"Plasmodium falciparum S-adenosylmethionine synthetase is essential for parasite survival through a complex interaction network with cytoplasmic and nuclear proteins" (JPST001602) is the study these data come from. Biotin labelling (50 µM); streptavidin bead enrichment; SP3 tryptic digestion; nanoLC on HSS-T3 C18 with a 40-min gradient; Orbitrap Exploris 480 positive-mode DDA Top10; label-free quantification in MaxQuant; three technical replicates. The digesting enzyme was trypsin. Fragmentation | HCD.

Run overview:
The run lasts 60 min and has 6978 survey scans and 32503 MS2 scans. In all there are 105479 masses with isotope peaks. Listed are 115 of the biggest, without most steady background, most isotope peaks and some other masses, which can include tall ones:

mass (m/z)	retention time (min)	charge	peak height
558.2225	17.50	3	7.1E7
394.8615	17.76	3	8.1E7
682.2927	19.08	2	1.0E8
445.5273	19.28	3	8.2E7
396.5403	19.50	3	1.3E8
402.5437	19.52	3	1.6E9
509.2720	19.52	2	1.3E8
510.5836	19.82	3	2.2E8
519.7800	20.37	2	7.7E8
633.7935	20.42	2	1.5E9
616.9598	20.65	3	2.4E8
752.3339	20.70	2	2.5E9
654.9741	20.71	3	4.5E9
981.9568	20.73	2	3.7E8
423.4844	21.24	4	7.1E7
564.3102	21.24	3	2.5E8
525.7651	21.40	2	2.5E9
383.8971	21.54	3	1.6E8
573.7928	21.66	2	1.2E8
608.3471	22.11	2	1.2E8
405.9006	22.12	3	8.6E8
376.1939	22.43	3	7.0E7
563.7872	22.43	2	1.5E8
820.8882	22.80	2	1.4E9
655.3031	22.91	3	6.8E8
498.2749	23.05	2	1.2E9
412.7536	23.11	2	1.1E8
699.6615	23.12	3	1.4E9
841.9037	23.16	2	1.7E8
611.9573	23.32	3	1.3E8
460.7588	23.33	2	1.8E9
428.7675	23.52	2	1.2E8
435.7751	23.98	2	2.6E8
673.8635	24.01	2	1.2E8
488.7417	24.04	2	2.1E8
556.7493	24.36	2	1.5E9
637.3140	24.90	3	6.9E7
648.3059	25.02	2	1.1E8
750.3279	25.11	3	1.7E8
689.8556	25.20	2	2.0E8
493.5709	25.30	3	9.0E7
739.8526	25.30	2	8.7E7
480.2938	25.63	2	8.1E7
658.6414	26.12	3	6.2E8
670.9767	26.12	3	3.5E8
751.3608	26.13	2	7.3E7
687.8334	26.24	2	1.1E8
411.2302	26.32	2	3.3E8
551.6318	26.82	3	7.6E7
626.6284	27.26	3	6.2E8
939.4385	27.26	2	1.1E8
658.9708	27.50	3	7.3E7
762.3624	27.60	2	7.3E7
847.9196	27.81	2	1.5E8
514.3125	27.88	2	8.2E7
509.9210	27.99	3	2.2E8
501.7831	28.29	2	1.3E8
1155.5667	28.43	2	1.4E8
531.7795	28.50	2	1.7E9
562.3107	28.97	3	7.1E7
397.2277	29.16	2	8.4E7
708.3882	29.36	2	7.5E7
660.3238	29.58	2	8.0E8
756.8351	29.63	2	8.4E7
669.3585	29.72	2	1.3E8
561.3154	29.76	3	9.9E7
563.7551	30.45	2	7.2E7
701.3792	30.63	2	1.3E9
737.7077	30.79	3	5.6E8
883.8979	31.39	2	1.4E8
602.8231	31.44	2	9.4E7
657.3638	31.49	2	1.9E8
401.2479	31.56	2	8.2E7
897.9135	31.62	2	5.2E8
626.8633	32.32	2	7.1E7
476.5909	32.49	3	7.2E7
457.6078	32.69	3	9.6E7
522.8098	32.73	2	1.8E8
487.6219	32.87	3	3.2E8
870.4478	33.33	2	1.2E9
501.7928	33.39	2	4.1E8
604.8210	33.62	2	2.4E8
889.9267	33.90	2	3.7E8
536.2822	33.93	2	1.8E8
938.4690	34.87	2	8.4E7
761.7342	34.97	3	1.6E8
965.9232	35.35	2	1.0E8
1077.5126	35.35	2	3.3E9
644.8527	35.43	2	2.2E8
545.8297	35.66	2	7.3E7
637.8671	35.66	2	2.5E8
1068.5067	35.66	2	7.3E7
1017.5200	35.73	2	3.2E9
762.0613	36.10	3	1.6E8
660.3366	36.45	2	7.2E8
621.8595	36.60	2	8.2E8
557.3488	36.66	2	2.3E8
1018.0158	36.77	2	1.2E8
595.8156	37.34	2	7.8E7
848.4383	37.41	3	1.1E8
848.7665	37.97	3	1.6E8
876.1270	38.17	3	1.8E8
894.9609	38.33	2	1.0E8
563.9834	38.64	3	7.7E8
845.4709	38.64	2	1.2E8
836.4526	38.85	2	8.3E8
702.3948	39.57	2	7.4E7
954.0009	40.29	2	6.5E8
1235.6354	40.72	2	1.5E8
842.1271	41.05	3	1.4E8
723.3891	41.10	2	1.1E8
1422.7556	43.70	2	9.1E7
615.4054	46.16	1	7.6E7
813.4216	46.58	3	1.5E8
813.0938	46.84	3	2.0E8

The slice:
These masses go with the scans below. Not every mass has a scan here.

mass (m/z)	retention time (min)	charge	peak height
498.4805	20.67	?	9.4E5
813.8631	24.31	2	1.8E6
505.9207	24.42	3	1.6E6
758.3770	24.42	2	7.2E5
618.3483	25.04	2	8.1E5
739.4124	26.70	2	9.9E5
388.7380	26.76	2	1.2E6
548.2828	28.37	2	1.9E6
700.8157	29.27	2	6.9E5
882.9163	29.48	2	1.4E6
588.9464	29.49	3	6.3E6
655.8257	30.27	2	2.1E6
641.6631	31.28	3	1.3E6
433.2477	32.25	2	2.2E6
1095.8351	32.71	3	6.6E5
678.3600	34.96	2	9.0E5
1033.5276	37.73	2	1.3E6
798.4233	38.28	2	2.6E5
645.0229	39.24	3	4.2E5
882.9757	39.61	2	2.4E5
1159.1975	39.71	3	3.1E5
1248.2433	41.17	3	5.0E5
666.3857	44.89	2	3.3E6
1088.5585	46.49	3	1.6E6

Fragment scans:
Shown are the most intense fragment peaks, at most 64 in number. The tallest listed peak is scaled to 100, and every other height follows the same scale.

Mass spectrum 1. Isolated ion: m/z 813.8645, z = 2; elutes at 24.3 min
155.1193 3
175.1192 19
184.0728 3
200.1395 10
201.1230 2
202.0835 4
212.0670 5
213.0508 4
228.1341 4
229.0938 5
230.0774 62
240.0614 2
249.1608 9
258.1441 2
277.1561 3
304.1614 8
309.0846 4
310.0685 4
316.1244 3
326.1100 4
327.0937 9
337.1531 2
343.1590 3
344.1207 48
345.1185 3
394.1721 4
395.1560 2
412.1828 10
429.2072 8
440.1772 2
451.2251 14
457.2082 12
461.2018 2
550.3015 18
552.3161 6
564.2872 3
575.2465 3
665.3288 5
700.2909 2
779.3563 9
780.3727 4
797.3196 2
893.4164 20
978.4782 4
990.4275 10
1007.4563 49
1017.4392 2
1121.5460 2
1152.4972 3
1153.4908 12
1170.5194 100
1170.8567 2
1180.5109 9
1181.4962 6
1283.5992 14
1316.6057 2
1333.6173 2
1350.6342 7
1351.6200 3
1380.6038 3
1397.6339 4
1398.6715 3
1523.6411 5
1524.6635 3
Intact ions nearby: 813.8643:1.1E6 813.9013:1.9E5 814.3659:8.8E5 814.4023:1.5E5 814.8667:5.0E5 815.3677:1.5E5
Candidates, best first:
1. NDNIYNNNDVFER	confident, 99%
Assignments:
175.1192  y1+
200.1395  int(NI-CO)
202.0835  a2+
212.0670  b2-H2O+
213.0508  b2-NH3+
228.1341  int(NI)
229.0938  int(NN)
230.0774  b2+
249.1608  int(IY-CO)
277.1561  int(IY)
304.1614  y2+
316.1244  a3+
326.1100  b3-H2O+
327.0937  b3-NH3+
343.1590  int(DNI)
344.1207  b3+
429.2072  a4+
440.1772  b4-NH3+
451.2251  y3+
457.2082  b4+
550.3015  y4+
665.3288  y5+
779.3563  y6+
893.4164  y7+
990.4275  y8-NH3+
1007.4563  y8+
1152.4972  y9-H2O+
1153.4908  y9-NH3+
1170.5194  y9+
1283.5992  y10+
1380.6038  y11-NH3+
1397.6339  y11+

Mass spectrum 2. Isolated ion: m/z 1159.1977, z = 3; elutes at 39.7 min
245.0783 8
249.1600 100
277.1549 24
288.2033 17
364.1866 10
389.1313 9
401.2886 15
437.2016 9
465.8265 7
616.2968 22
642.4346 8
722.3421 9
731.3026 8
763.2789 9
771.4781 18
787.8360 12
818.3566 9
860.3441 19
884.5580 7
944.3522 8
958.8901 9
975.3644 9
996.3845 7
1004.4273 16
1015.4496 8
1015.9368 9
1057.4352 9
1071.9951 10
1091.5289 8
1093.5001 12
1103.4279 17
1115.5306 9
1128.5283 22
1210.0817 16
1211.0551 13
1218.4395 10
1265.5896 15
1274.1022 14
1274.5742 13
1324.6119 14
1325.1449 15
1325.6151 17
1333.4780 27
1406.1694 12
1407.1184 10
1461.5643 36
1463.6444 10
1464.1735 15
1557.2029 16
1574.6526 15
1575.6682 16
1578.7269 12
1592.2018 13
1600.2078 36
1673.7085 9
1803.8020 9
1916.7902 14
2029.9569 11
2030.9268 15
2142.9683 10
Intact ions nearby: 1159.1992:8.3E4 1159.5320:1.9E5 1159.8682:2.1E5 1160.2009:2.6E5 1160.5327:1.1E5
Candidates, best first:
1. YISGEDYTQYLLLNEVLKDDQDYC[Carbamidomethyl]TC[Carbamidomethyl]TR	confident, 99%
Assignments:
245.0783  int(ED)
249.1600  a2+
277.1549  b2+
364.1866  b3+
389.1313  int(SGED)
731.3026  y11++
787.8360  y12++
860.3441  y6+
975.3644  y7+
1015.4496  y16++
1057.4352  b9+
1071.9951  y17++
1103.4279  y8+
1128.5283  y18++
1210.0817  y19++
1218.4395  y9+
1265.5896  y20-NH3++
1274.1022  y20++
1324.6119  y21++
1333.4780  y10+
1406.1694  y22++
1461.5643  y11+
1463.6444  y23++
1574.6526  y12+
1575.6682  y12+ isotope
1592.2018  b26-NH3++
1600.2078  y26++
1673.7085  y13+
1916.7902  y15+
2142.9683  y17+

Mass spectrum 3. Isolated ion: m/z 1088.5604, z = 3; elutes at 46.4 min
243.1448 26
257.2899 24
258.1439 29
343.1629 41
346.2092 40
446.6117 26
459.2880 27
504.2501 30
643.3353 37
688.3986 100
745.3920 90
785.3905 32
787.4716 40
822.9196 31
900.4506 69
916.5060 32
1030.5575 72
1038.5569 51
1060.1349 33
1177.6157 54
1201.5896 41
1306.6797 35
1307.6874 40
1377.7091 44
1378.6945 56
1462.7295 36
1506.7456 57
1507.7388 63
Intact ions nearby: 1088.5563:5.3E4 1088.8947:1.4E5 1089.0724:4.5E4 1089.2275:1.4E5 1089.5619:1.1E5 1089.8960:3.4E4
Candidates, best first:
1. NKPLYEPPVYTLNDIEAEFNEVTQLAQK	confident, 99%
Assignments:
243.1448  b2+
258.1439  y2-NH3+
343.1629  int(LND)
346.2092  y3+
459.2880  y4+
643.3353  b11-NH3++
688.3986  y6+
745.3920  b6+
787.4716  y7+
822.9196  b14++
916.5060  y8+
1030.5575  y9+
1038.5569  b9+
1177.6157  y10+
1306.6797  y11+
1307.6874  y11+ isotope
1377.7091  y12+
1462.7295  y25++
1506.7456  y13+
1507.7388  y13+ isotope

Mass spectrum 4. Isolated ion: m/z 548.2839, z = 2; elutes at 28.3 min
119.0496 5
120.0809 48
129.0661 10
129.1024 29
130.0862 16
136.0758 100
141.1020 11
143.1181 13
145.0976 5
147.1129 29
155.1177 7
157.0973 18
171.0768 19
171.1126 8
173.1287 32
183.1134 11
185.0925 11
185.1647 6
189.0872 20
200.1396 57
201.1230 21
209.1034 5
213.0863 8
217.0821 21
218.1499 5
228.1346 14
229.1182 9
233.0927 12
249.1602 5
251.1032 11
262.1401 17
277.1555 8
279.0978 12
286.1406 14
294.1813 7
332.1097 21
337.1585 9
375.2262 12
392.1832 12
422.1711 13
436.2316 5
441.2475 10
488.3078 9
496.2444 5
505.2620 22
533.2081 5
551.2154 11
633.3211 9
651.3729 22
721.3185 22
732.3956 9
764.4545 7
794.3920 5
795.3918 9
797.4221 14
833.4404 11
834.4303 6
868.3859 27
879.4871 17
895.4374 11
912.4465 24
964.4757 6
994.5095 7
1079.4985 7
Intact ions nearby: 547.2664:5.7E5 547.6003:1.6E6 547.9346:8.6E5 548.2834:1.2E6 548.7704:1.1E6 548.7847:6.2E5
Candidates, best first:
1. TDDIYLLDK	confident, 99%
Assignments:
129.1024  y1-H2O+
130.0862  y1-NH3+
136.0758  Imm-Y
147.1129  y1+
189.0872  a2+
217.0821  b2+
262.1401  y2+
332.1097  b3+
375.2262  y3+
392.1832  int(DIY)
488.3078  y4+
651.3729  y5+
764.4545  y6+
834.4303  b7+
879.4871  y7+
994.5095  y8+
Probable second peptide in the scan: NLFGIEC[Carbamidomethyl]DK (2+), giving b2+ 228.1346, y3+ 422.1711, y4+ 551.2154, y6+ 721.3185, y7+ 868.3859

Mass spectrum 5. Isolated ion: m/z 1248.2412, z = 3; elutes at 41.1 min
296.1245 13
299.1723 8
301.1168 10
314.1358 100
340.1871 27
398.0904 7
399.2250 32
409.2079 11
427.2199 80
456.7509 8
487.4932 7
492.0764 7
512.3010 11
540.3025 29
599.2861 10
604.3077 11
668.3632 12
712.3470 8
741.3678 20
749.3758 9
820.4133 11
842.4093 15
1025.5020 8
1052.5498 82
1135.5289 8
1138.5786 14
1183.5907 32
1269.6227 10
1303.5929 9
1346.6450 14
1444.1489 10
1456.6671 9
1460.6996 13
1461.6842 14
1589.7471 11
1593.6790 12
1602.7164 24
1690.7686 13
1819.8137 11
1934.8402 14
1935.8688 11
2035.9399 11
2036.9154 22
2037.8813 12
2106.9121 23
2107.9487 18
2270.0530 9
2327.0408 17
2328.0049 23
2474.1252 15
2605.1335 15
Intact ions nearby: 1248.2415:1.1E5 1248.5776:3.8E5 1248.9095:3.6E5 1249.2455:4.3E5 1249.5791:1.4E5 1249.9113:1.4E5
Candidates, best first:
1. SPELIGAGDQGIMFGYATDETENYMPLTHHYATL	confident, 99%
Assignments:
296.1245  b3-H2O+
299.1723  int(QGI)
301.1168  int(GDQ)
314.1358  b3+
340.1871  int(PEL)
399.2250  a4+
409.2079  b4-H2O+
427.2199  b4+
540.3025  b5+
604.3077  y5+
668.3632  b7+
741.3678  y6+
749.3758  int(PLTHHY)
842.4093  y7+
1025.5020  b11+
1052.5498  y9+
1135.5289  y19++
1138.5786  b12+
1183.5907  y10+
1269.6227  b13+
1346.6450  y11+
1456.6671  b15-NH3+
1460.6996  y12+
1589.7471  y13+
1593.6790  y29-NH3++
1690.7686  y14+
1819.8137  y15+
1934.8402  y16+
2035.9399  y17+
2106.9121  y18+
2327.0408  y20+
2474.1252  y21+
2605.1335  y22+

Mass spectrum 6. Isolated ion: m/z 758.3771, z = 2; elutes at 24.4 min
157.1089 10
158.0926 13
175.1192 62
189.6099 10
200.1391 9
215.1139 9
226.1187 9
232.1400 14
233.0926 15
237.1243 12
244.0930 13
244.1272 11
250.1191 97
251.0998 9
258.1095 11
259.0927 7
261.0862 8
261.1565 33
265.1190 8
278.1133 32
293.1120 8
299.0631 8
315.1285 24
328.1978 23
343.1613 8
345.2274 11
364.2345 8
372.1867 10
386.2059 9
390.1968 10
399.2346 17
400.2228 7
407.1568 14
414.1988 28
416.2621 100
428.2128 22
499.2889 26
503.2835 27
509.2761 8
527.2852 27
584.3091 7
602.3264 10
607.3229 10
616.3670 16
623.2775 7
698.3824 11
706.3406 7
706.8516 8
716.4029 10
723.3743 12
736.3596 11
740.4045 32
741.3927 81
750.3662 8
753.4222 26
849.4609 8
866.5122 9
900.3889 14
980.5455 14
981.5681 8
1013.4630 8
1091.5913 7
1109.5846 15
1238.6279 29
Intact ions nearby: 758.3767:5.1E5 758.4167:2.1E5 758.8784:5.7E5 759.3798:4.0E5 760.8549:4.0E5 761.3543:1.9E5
Candidates, best first:
1. NYEENIHILENK	confident, 99%
Assignments:
244.1272  y2-NH3+
250.1191  a2+
261.0862  b2-NH3+
261.1565  y2+
278.1133  b2+
364.2345  int(IHI)
372.1867  y3-H2O+
390.1968  y3+
407.1568  b3+
503.2835  y4+
616.3670  y5+
753.4222  y6+
866.5122  y7+
900.3889  b7+
980.5455  y8+
1013.4630  b8+
1091.5913  y9-H2O+
1109.5846  y9+
1238.6279  y10+

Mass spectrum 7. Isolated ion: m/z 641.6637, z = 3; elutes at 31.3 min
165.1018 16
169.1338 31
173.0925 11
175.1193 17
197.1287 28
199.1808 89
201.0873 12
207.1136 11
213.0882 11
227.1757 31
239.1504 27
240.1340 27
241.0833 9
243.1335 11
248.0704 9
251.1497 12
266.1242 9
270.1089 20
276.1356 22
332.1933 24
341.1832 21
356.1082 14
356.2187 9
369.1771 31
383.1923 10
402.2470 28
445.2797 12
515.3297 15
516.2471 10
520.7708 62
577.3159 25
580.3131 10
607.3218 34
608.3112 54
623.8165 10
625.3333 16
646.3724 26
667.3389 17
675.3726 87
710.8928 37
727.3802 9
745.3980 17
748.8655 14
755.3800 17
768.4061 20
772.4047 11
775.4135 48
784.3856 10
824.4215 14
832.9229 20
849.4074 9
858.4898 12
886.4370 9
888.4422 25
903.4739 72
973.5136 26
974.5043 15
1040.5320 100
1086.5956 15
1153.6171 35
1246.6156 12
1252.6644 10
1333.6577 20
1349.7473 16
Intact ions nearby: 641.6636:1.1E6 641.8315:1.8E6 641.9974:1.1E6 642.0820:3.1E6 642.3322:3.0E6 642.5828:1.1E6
Candidates, best first:
1. IIEAYSC[Carbamidomethyl]IDLHYIGQK	confident, 99%
Assignments:
199.1808  a2+
227.1757  b2+
332.1933  y3+
356.2187  b3+
445.2797  y4+
623.8165  y10++
667.3389  y11++
745.3980  y6+
748.8655  y12++
784.3856  y13++
858.4898  y7+
973.5136  y8+
1086.5956  y9+
1246.6156  y10+
1333.6577  y11+
Probable second peptide in the scan: QKPDGVFQEDAPVIHQEMIGGLR (4+), giving y1+ 175.1193, y4+ 402.2470, y5+ 515.3297, b6+ 625.3333, y6+ 646.3724, b7+ 772.4047, y7+ 775.4135, y8+ 903.4739, y9+ 1040.5320, y10+ 1153.6171

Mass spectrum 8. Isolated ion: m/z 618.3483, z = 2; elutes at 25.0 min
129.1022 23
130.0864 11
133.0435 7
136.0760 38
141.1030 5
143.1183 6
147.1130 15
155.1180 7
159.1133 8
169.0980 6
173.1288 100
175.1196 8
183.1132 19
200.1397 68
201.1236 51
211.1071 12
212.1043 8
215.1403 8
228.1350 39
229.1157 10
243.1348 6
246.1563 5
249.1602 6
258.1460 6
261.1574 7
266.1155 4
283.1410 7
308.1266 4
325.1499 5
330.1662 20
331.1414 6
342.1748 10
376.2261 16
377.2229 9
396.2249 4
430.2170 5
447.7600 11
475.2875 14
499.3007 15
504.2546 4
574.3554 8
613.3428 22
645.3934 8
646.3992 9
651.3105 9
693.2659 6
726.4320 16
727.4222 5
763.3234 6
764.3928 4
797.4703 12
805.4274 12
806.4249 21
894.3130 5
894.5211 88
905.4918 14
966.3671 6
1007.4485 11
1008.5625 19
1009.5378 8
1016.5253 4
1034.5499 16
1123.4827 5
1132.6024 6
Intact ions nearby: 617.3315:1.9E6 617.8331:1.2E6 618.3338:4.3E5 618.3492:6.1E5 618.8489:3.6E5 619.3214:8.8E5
Candidates, best first:
1. NLNPAINPNIR	confident, 99%
Assignments:
175.1196  y1+
200.1397  a2+
211.1071  b2-NH3+
228.1350  b2+
283.1410  int(NPA)
325.1499  b3-NH3+
342.1748  b3+
396.2249  int(LNPA)
447.7600  y8++
499.3007  y4+
613.3428  y5+
726.4320  y6+
797.4703  y7+
894.5211  y8+
1008.5625  y9+

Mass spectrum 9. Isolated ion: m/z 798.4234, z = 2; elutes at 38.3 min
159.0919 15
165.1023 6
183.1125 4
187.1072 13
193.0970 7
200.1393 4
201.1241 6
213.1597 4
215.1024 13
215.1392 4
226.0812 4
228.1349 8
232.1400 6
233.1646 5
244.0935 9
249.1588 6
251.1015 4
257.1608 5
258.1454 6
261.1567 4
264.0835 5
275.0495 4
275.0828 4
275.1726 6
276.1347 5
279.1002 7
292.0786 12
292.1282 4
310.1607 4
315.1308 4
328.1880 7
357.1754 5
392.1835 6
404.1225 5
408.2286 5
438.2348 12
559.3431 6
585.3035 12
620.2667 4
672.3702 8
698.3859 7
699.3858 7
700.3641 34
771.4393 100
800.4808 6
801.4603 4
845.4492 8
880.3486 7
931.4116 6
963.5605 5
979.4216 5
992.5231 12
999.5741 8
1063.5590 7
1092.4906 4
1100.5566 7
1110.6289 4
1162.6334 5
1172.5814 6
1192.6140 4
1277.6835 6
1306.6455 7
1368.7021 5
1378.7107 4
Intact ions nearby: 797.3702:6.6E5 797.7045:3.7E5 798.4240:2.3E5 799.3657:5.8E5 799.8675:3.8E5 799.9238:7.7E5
Candidates, best first:
1. INEEFYLQGLLEK	likely, 80%
Assignments:
200.1393  a2+
228.1349  b2+
258.1454  y2-H2O+
357.1754  b3+
559.3431  y5+
800.4808  y7+
963.5605  y8+
1110.6289  y9+
1368.7021  y11+
Probable second peptide in the scan: MC[Carbamidomethyl]NEAFFLFYQK (2+), giving y2+ 275.1726, b2+ 292.0786, y3+ 438.2348, y4+ 585.3035, y5+ 698.3859, y6+ 845.4492, y7+ 992.5231, y8+ 1063.5590, y10+ 1306.6455

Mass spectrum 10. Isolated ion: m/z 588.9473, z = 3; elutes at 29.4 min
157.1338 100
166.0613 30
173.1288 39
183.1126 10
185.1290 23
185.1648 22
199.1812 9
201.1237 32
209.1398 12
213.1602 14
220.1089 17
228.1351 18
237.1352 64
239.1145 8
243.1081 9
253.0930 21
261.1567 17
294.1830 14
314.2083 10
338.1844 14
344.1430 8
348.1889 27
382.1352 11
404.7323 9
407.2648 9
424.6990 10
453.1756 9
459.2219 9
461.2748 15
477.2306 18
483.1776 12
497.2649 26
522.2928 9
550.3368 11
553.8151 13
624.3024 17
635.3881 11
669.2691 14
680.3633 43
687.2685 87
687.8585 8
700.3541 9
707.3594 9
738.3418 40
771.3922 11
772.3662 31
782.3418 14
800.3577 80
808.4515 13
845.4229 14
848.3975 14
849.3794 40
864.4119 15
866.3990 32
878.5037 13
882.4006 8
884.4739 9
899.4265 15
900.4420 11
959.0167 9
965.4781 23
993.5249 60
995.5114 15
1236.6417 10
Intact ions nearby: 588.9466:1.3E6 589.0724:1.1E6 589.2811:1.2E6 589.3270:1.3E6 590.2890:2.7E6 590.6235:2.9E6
Candidates, best first:
1. HDETFGLVQNFESNK	confident, 99%
Assignments:
239.1145  y4++
253.0930  b2+
261.1567  y2+
344.1430  b6++
348.1889  y3+
382.1352  b3+
424.6990  y7-H2O++
459.2219  y4-H2O+
477.2306  y4+
483.1776  b4+
624.3024  y5+
669.2691  b6-H2O+
687.2685  b6+
738.3418  y6+
772.3662  a7+
782.3418  b7-H2O+
800.3577  b7+
848.3975  y7-H2O+
849.3794  y7-NH3+
866.3990  y7+
899.4265  b8+
965.4781  y8+
Probable second peptide in the scan: VHTVLISTQHAEDIKYEQLK (4+), giving b2+ 237.1352, b3+ 338.1844, b5+ 550.3368, y5+ 680.3633, y6+ 808.4515, y10+ 1236.6417

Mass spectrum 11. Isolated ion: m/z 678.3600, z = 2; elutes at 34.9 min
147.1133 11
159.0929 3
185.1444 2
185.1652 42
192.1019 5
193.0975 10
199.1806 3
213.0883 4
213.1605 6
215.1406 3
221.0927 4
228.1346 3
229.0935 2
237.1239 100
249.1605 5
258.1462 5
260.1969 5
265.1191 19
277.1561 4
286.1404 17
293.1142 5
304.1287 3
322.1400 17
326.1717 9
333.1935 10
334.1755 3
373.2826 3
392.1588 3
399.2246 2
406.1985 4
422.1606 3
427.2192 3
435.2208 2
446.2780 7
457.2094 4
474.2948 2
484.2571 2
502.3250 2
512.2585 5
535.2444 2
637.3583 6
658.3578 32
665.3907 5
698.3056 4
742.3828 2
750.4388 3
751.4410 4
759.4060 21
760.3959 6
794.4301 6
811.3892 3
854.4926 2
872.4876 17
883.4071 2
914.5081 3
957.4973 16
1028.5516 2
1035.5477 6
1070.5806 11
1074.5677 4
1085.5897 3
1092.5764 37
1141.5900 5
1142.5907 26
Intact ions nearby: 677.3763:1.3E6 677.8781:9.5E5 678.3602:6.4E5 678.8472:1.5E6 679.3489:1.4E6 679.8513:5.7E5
Candidates, best first:
1. DGIIYEYELIK	confident, 99%
Assignments:
147.1133  y1+
258.1462  a3+
260.1969  y2+
286.1404  b3+
333.1935  y5++
373.2826  y3+
399.2246  b4+
502.3250  y4+
665.3907  y5+
794.4301  y6+
957.4973  y7+
1070.5806  y8+
Probable second peptide in the scan: TYGYLTPDLWK (2+), giving b2+ 265.1191, b3+ 322.1400, y3+ 446.2780, y5+ 658.3578, y6+ 759.4060, y7+ 872.4876, y8+ 1035.5477, y9+ 1092.5764

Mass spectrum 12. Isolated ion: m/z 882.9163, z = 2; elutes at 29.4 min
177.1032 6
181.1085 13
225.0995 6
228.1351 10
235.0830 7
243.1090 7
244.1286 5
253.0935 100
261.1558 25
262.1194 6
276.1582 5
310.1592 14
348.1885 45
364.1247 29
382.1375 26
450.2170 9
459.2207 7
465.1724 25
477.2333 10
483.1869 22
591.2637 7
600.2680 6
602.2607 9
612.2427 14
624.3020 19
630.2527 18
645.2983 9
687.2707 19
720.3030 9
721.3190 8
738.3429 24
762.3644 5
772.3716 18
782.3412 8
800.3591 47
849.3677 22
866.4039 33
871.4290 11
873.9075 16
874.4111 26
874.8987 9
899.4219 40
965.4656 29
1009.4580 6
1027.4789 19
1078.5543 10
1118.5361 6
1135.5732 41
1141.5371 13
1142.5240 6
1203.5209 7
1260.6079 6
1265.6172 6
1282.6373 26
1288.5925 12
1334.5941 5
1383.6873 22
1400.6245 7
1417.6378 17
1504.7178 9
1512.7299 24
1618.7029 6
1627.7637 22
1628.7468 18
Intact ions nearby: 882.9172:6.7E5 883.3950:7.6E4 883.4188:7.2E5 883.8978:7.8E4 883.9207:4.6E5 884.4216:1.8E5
The same neutral mass as scan 10, in a different charge state and at about the same time. Shared peaks include scan 10's b8+, y2+, y3+, y4+, y5+, y6+, y7+ and y8+.
Candidates, best first:
1. HDETFGLVQNFESNK	confident, 99%
Assignments:
225.0995  a2+
228.1351  int(VQ)
235.0830  b2-H2O+
243.1090  int(QN)
244.1286  y2-NH3+
253.0935  b2+
261.1558  y2+
262.1194  int(NF)
348.1885  y3+
364.1247  b3-H2O+
382.1375  b3+
450.2170  b8++
459.2207  y4-H2O+
465.1724  b4-H2O+
477.2333  y4+
483.1869  b4+
602.2607  a5+
612.2427  b5-H2O+
624.3020  y5+
630.2527  b5+
687.2707  b6+
721.3190  y6-NH3+
738.3429  y6+
782.3412  b7-H2O+
800.3591  b7+
849.3677  y7-NH3+
866.4039  y7+
871.4290  a8+
873.9075  precursor-H2O++
874.4111  precursor-NH3++
899.4219  b8+
965.4656  y8+
1009.4580  b9-H2O+
1027.4789  b9+
1078.5543  y9+
1118.5361  y10-NH3+
1135.5732  y10+
1141.5371  b10+
1260.6079  a11+
1265.6172  y11-NH3+
1282.6373  y11+
1288.5925  b11+
1383.6873  y12+
1400.6245  b12-NH3+
1417.6378  b12+
1512.7299  y13+
1618.7029  b14+
1627.7637  y14+

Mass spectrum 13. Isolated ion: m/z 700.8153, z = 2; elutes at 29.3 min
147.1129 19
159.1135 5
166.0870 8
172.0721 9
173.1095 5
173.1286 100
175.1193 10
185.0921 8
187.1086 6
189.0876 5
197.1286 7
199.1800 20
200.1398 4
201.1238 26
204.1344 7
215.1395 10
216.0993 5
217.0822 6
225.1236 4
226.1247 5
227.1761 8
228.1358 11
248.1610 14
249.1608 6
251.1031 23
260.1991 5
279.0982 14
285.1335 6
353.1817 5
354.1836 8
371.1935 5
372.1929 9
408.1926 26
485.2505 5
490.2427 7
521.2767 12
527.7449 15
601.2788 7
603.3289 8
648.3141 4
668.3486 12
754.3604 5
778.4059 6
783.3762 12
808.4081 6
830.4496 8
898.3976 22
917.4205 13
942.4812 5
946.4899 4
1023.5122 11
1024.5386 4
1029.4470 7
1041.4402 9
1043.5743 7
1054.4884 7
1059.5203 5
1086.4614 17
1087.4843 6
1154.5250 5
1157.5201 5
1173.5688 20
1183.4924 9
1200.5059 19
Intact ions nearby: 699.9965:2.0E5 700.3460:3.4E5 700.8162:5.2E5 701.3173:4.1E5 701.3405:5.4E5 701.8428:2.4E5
Candidates, best first:
1. SINGMDDFIC[Carbamidomethyl]TK	confident, 99%
Assignments:
147.1129  y1+
172.0721  int(NG)
173.1286  a2+
200.1398  int(IN-CO)
201.1238  b2+
228.1358  int(IN)
248.1610  y2+
372.1929  b4+
408.1926  y3+
521.2767  y4+
668.3486  y5+
783.3762  y6+
898.3976  y7+
1029.4470  y8+
1086.4614  y9+
1183.4924  y10-NH3+
1200.5059  y10+
Probable second peptide in the scan: SLFHYYDDLTK (2+), giving b4+ 485.2505, b5+ 648.3141, y6+ 754.3604, b8+ 1041.4402, y8+ 1054.4884, b9+ 1154.5250

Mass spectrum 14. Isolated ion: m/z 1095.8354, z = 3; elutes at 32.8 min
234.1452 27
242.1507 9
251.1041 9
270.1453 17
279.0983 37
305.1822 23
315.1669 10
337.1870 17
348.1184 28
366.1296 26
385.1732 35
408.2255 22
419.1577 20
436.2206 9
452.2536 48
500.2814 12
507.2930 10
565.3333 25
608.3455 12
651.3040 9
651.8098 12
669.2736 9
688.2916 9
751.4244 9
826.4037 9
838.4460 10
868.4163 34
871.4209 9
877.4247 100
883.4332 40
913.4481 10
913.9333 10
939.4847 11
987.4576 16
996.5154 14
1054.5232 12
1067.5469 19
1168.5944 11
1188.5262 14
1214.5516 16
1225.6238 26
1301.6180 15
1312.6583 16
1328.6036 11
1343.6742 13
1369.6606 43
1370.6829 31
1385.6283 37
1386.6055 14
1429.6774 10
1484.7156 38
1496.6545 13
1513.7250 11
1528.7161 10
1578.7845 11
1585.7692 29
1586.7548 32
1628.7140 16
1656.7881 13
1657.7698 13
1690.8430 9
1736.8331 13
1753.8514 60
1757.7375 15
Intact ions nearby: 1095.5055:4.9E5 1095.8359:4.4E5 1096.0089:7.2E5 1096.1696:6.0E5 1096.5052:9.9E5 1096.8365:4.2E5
Candidates, best first:
1. LKDENNC[Carbamidomethyl]ISNLQVEDQGNC[Carbamidomethyl]DTSWIFASK	confident, 99%
Assignments:
234.1452  y2+
305.1822  y3+
315.1669  int(ISN)
452.2536  y4+
565.3333  y5+
651.3040  b11++
651.8098  b11++ isotope
751.4244  y6+
838.4460  y7+
939.4847  y8+
987.4576  b8+
1054.5232  y9+
1188.5262  b10+
1214.5516  y10+
1301.6180  b11+
1328.6036  y11+
1385.6283  y12+
1429.6774  b12+
1496.6545  y13-NH3+
1528.7161  b13+
1628.7140  y14+
1657.7698  b14+
1757.7375  y15+

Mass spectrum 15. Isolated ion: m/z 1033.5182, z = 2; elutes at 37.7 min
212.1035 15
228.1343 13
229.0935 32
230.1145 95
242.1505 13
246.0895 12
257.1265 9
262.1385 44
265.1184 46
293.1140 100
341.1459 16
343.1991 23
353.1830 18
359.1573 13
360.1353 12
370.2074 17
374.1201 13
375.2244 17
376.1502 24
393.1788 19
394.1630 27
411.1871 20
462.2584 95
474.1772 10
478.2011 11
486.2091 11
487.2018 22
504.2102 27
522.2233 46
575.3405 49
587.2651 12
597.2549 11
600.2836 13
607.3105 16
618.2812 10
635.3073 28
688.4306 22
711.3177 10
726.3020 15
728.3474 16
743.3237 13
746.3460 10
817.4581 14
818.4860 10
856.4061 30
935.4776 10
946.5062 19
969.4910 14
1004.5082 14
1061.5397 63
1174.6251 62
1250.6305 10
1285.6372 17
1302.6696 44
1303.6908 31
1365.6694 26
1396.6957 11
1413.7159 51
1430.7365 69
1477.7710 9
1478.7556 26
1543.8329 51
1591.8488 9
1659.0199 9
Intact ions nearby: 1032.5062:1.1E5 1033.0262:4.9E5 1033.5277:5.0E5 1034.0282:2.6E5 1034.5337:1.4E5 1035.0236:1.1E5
Candidates, best first:
1. YETQIQQIDEEIISIDK as its M+1 isotope	probable, 90%
Assignments:
212.1035  int(TQ-H2O)
230.1145  int(TQ)
242.1505  int(QI)
257.1265  int(QQ)
262.1385  y2+
265.1184  a2+
293.1140  b2+
341.1459  int(ETQ-H2O)
343.1991  int(TQI)
359.1573  int(ETQ)
370.2074  int(QIQ)
374.1201  int(DEE)
375.2244  y3+
376.1502  b3-H2O+
394.1630  b3+
462.2584  y4+
487.2018  int(IDEE)
504.2102  b4-H2O+
522.2233  b4+
575.3405  y5+
607.3105  a5+
618.2812  b5-NH3+
635.3073  b5+
688.4306  y6+
746.3460  b6-NH3+
817.4581  y7+
946.5062  y8+
1004.5082  b8+
1061.5397  y9+
1174.6251  y10+
1285.6372  y11-NH3+
1302.6696  y11+
1413.7159  y12-NH3+
1430.7365  y12+
1543.8329  y13+

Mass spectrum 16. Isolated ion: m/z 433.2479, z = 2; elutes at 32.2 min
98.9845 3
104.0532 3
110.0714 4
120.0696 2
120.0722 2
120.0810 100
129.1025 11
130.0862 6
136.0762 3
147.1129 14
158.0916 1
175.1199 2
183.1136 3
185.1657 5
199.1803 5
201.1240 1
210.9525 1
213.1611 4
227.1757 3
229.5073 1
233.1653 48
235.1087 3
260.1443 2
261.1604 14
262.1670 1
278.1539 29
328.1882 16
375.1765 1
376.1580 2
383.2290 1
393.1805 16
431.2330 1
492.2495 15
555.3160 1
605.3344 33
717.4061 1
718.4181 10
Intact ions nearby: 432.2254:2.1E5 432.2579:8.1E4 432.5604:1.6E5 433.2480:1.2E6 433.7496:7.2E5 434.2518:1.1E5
Candidates, best first:
1. FLIVDMK	confident, 99%
Assignments:
104.0532  Imm-M
120.0810  Imm-F
129.1025  y1-H2O+
130.0862  y1-NH3+
147.1129  y1+
185.1657  int(IV-CO)
199.1803  int(LI-CO)
213.1611  int(IV)
227.1757  int(LI)
233.1653  a2+
260.1443  y2-H2O+
261.1604  b2+
278.1539  y2+
328.1882  int(IVD)
376.1580  y3-NH3+
393.1805  y3+
492.2495  y4+
605.3344  y5+
718.4181  y6+

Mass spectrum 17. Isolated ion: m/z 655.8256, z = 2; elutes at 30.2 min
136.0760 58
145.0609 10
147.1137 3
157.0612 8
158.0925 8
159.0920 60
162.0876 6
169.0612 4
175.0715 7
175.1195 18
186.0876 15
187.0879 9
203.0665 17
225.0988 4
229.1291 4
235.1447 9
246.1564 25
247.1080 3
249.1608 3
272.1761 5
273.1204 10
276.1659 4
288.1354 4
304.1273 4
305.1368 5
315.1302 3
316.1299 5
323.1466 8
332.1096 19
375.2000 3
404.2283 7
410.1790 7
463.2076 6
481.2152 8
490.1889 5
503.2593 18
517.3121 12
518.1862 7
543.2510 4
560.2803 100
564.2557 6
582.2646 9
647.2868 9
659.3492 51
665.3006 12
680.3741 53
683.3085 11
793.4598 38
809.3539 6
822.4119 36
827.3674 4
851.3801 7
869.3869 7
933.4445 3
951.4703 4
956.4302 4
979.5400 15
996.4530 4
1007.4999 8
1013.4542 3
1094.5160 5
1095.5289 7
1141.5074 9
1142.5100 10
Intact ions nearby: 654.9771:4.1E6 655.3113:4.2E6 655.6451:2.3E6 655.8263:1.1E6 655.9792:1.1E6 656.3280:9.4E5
Candidates, best first:
1. SDEWIYLQTR	confident, 99%
Assignments:
136.0760  Imm-Y
158.0925  y1-NH3+
159.0920  Imm-W
175.0715  a2+
175.1195  y1+
203.0665  b2+
276.1659  y2+
332.1096  b3+
404.2283  y3+
517.3121  y4+
518.1862  b4+
680.3741  y5+
793.4598  y6+
979.5400  y7+

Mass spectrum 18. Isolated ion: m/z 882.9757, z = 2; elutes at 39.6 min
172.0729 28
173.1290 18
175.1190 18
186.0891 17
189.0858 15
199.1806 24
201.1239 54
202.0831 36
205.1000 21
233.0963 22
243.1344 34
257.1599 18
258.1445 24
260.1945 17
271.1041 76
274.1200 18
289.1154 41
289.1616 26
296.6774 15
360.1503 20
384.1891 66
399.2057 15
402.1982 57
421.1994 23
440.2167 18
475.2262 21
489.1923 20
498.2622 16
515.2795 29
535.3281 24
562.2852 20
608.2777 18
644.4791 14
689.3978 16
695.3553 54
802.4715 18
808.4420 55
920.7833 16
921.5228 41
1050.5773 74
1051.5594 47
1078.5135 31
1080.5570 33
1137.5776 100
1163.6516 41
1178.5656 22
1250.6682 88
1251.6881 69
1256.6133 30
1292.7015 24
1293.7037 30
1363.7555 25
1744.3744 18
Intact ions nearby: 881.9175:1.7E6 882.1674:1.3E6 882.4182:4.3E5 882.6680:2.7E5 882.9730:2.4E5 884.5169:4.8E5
Candidates, best first:
1. SNSLILGYDISNDILK	confident, 99%
Assignments:
202.0831  b2+
260.1945  y2+
271.1041  b3-H2O+
289.1154  b3+
384.1891  b4-H2O+
402.1982  b4+
498.2622  b5-NH3+
515.2795  b5+
802.4715  y7+
1080.5570  y9+
1137.5776  y10+
1250.6682  y11+
1363.7555  y12+
Probable second peptide in the scan: ISSGQEIELIC[Carbamidomethyl]FLQK (2+), giving b2+ 201.1239, y4+ 535.3281, y5+ 695.3553, y6+ 808.4420, y7+ 921.5228, y9+ 1163.6516, y10+ 1292.7015

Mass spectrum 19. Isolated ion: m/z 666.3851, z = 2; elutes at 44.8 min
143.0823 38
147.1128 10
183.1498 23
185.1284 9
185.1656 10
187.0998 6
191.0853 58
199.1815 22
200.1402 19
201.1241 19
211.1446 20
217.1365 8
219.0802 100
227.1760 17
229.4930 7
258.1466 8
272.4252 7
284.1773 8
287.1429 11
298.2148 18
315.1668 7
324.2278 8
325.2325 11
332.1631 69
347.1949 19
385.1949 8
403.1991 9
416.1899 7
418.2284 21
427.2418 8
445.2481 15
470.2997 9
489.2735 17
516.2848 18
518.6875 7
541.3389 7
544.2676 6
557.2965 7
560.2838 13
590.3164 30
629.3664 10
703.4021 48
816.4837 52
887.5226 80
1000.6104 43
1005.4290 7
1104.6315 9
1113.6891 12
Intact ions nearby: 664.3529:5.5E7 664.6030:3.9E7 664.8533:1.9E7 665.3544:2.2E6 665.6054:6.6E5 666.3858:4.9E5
Candidates, best first:
1. SMLLAILTAAAEK	confident, 99%
Assignments:
143.0823  int(AA)
147.1128  y1+
185.1284  int(LA)
191.0853  a2+
199.1815  int(LL-CO)
219.0802  b2+
227.1760  int(LL)
258.1466  y2-H2O+
298.2148  int(LLA)
315.1668  int(TAAA)
332.1631  b3+
347.1949  y3+
418.2284  y4+
427.2418  b4-H2O+
445.2481  b4+
489.2735  y5+
516.2848  b5+
590.3164  y6+
629.3664  b6+
703.4021  y7+
816.4837  y8+
887.5226  y9+
1000.6104  y10+
1113.6891  y11+

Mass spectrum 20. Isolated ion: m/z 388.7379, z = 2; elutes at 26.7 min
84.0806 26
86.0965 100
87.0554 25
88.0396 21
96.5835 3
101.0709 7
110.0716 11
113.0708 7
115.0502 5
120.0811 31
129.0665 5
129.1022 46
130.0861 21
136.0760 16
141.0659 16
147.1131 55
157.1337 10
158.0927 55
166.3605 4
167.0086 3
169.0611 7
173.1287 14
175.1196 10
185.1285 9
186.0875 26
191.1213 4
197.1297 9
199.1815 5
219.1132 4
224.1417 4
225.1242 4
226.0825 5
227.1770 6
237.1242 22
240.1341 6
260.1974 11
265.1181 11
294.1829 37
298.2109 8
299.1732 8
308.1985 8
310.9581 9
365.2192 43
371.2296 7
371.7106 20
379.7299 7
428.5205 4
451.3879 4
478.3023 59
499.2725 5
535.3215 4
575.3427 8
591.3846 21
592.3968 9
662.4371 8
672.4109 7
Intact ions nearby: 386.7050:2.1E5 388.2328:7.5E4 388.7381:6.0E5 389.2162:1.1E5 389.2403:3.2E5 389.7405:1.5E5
Candidates, best first:
1. NAIIAFK	confident, 99%
Assignments:
84.0806  Imm-K-NH3
86.0965  Imm-L/I
87.0554  a1+
120.0811  Imm-F
129.1022  y1-H2O+
130.0861  y1-NH3+
147.1131  y1+
157.1337  int(AI-CO)
158.0927  a2+
169.0611  b2-NH3+
185.1285  int(AI)
186.0875  b2+
199.1815  int(II-CO)
219.1132  int(AF)
227.1770  int(II)
294.1829  y2+
298.2109  int(AII)
299.1732  b3+
365.2192  y3+
379.7299  precursor-H2O++
478.3023  y4+
591.3846  y5+

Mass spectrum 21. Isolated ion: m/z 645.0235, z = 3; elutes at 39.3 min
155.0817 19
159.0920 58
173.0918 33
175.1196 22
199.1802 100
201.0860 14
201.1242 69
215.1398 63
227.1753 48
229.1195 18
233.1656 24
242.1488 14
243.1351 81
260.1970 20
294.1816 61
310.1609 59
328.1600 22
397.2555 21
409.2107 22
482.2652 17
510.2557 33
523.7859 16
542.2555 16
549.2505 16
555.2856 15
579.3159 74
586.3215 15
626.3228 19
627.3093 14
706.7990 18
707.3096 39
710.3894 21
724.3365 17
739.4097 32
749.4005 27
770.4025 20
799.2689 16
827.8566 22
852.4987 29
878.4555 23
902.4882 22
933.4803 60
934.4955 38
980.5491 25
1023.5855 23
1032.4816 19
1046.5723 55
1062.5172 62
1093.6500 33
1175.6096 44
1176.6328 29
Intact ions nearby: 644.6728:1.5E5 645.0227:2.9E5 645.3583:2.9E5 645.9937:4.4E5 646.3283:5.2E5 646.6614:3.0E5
Candidates, best first:
1. VEGNINNVIQILNDHLK	confident, 99%
Assignments:
201.1242  a2+
229.1195  b2+
260.1970  y2+
328.1600  int(NNV)
397.2555  y3+
482.2652  y8-NH3++
626.3228  y5+
627.3093  b6+
724.3365  b7-NH3+
739.4097  y6+
852.4987  y7+
980.5491  y8+
1093.6500  y9+
1176.6328  b11-H2O+

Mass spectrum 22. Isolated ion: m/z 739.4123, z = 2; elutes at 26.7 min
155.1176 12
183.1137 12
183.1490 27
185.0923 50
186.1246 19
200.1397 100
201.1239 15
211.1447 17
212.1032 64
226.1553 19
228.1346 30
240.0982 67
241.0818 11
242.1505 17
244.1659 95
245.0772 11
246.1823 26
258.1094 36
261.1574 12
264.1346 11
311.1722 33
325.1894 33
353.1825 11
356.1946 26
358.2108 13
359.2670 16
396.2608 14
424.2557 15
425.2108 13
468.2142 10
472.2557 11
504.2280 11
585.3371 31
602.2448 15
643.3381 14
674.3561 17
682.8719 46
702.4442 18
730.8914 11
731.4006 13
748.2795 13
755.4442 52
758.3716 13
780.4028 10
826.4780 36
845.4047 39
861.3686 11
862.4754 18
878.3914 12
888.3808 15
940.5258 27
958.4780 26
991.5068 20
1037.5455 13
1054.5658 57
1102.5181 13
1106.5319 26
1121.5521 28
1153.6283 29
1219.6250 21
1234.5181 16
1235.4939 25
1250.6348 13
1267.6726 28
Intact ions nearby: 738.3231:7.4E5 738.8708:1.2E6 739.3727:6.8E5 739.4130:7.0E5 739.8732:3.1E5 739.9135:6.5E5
Candidates, best first:
1. LPNVNNAGILNNPK	confident, 99%
Assignments:
183.1490  a2+
211.1447  b2+
226.1553  y2-H2O+
242.1505  int(AGI)
244.1659  y2+
311.1722  int(PNV)
325.1894  b3+
356.1946  int(NAGI)
358.2108  y3+
396.2608  a4+
424.2557  b4+
472.2557  y4+
585.3371  y5+
674.3561  y13-NH3++
682.8719  y13++
730.8914  precursor-NH3++
755.4442  y7+
780.4028  b8+
826.4780  y8+
940.5258  y9+
1037.5455  y10-NH3+
1054.5658  y10+
1153.6283  y11+
1250.6348  y12-NH3+
1267.6726  y12+

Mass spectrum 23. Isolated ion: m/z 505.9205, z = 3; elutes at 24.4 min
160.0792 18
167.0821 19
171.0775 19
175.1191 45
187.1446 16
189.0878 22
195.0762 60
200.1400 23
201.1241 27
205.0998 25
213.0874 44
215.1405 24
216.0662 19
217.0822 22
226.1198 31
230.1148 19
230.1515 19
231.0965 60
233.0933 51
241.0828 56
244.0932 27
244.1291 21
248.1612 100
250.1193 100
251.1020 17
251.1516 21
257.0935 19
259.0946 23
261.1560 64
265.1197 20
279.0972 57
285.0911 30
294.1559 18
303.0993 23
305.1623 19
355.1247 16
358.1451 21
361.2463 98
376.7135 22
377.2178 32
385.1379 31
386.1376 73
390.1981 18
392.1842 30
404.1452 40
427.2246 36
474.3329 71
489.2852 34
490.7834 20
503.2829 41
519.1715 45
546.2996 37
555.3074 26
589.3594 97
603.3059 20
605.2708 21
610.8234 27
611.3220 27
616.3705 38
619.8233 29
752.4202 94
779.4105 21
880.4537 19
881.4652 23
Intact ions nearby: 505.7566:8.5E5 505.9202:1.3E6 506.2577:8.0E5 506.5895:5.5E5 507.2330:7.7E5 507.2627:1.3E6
Same neutral mass as scan 6, at another charge and at about the same time. Shared peaks include scan 6's y2+, y3+, y4+ and y5+.
Candidates, best first:
1. NYEENIHILENK	confident, 99%
Assignments:
244.1291  y2-NH3+
250.1193  a2+
261.1560  y2+
377.2178  y6++
390.1981  y3+
490.7834  y8++
503.2829  y4+
519.1715  b4-NH3+
546.2996  y9-H2O++
555.3074  y9++
610.8234  y10-H2O++
611.3220  y10-H2O++ isotope
616.3705  y5+
619.8233  y10++
Probable second peptide in the scan: EEYDILTK (2+), giving y2+ 248.1612, b2+ 259.0946, y3+ 361.2463, y4+ 474.3329, y5+ 589.3594, y6+ 752.4202, y7+ 881.4652

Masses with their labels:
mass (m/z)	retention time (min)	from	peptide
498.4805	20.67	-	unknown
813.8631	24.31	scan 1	NDNIYNNNDVFER
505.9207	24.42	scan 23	NYEENIHILENK
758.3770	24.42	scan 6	NYEENIHILENK
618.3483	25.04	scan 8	NLNPAINPNIR
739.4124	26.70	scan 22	LPNVNNAGILNNPK
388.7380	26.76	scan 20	NAIIAFK
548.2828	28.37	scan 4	TDDIYLLDK
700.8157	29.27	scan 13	SINGMDDFIC[Carbamidomethyl]TK
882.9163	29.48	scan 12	HDETFGLVQNFESNK
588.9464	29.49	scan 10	HDETFGLVQNFESNK
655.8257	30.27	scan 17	SDEWIYLQTR
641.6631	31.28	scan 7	IIEAYSC[Carbamidomethyl]IDLHYIGQK
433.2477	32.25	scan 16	FLIVDMK
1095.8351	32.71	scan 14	LKDENNC[Carbamidomethyl]ISNLQVEDQGNC[Carbamidomethyl]DTSWIFASK
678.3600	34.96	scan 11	DGIIYEYELIK
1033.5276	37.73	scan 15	YETQIQQIDEEIISIDK as its M+1 isotope
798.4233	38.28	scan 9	INEEFYLQGLLEK (uncertain)
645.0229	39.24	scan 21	VEGNINNVIQILNDHLK
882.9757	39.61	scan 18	SNSLILGYDISNDILK
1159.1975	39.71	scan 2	YISGEDYTQYLLLNEVLKDDQDYC[Carbamidomethyl]TC[Carbamidomethyl]TR
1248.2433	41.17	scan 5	SPELIGAGDQGIMFGYATDETENYMPLTHHYATL
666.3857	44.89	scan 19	SMLLAILTAAAEK
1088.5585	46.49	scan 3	NKPLYEPPVYTLNDIEAEFNEVTQLAQK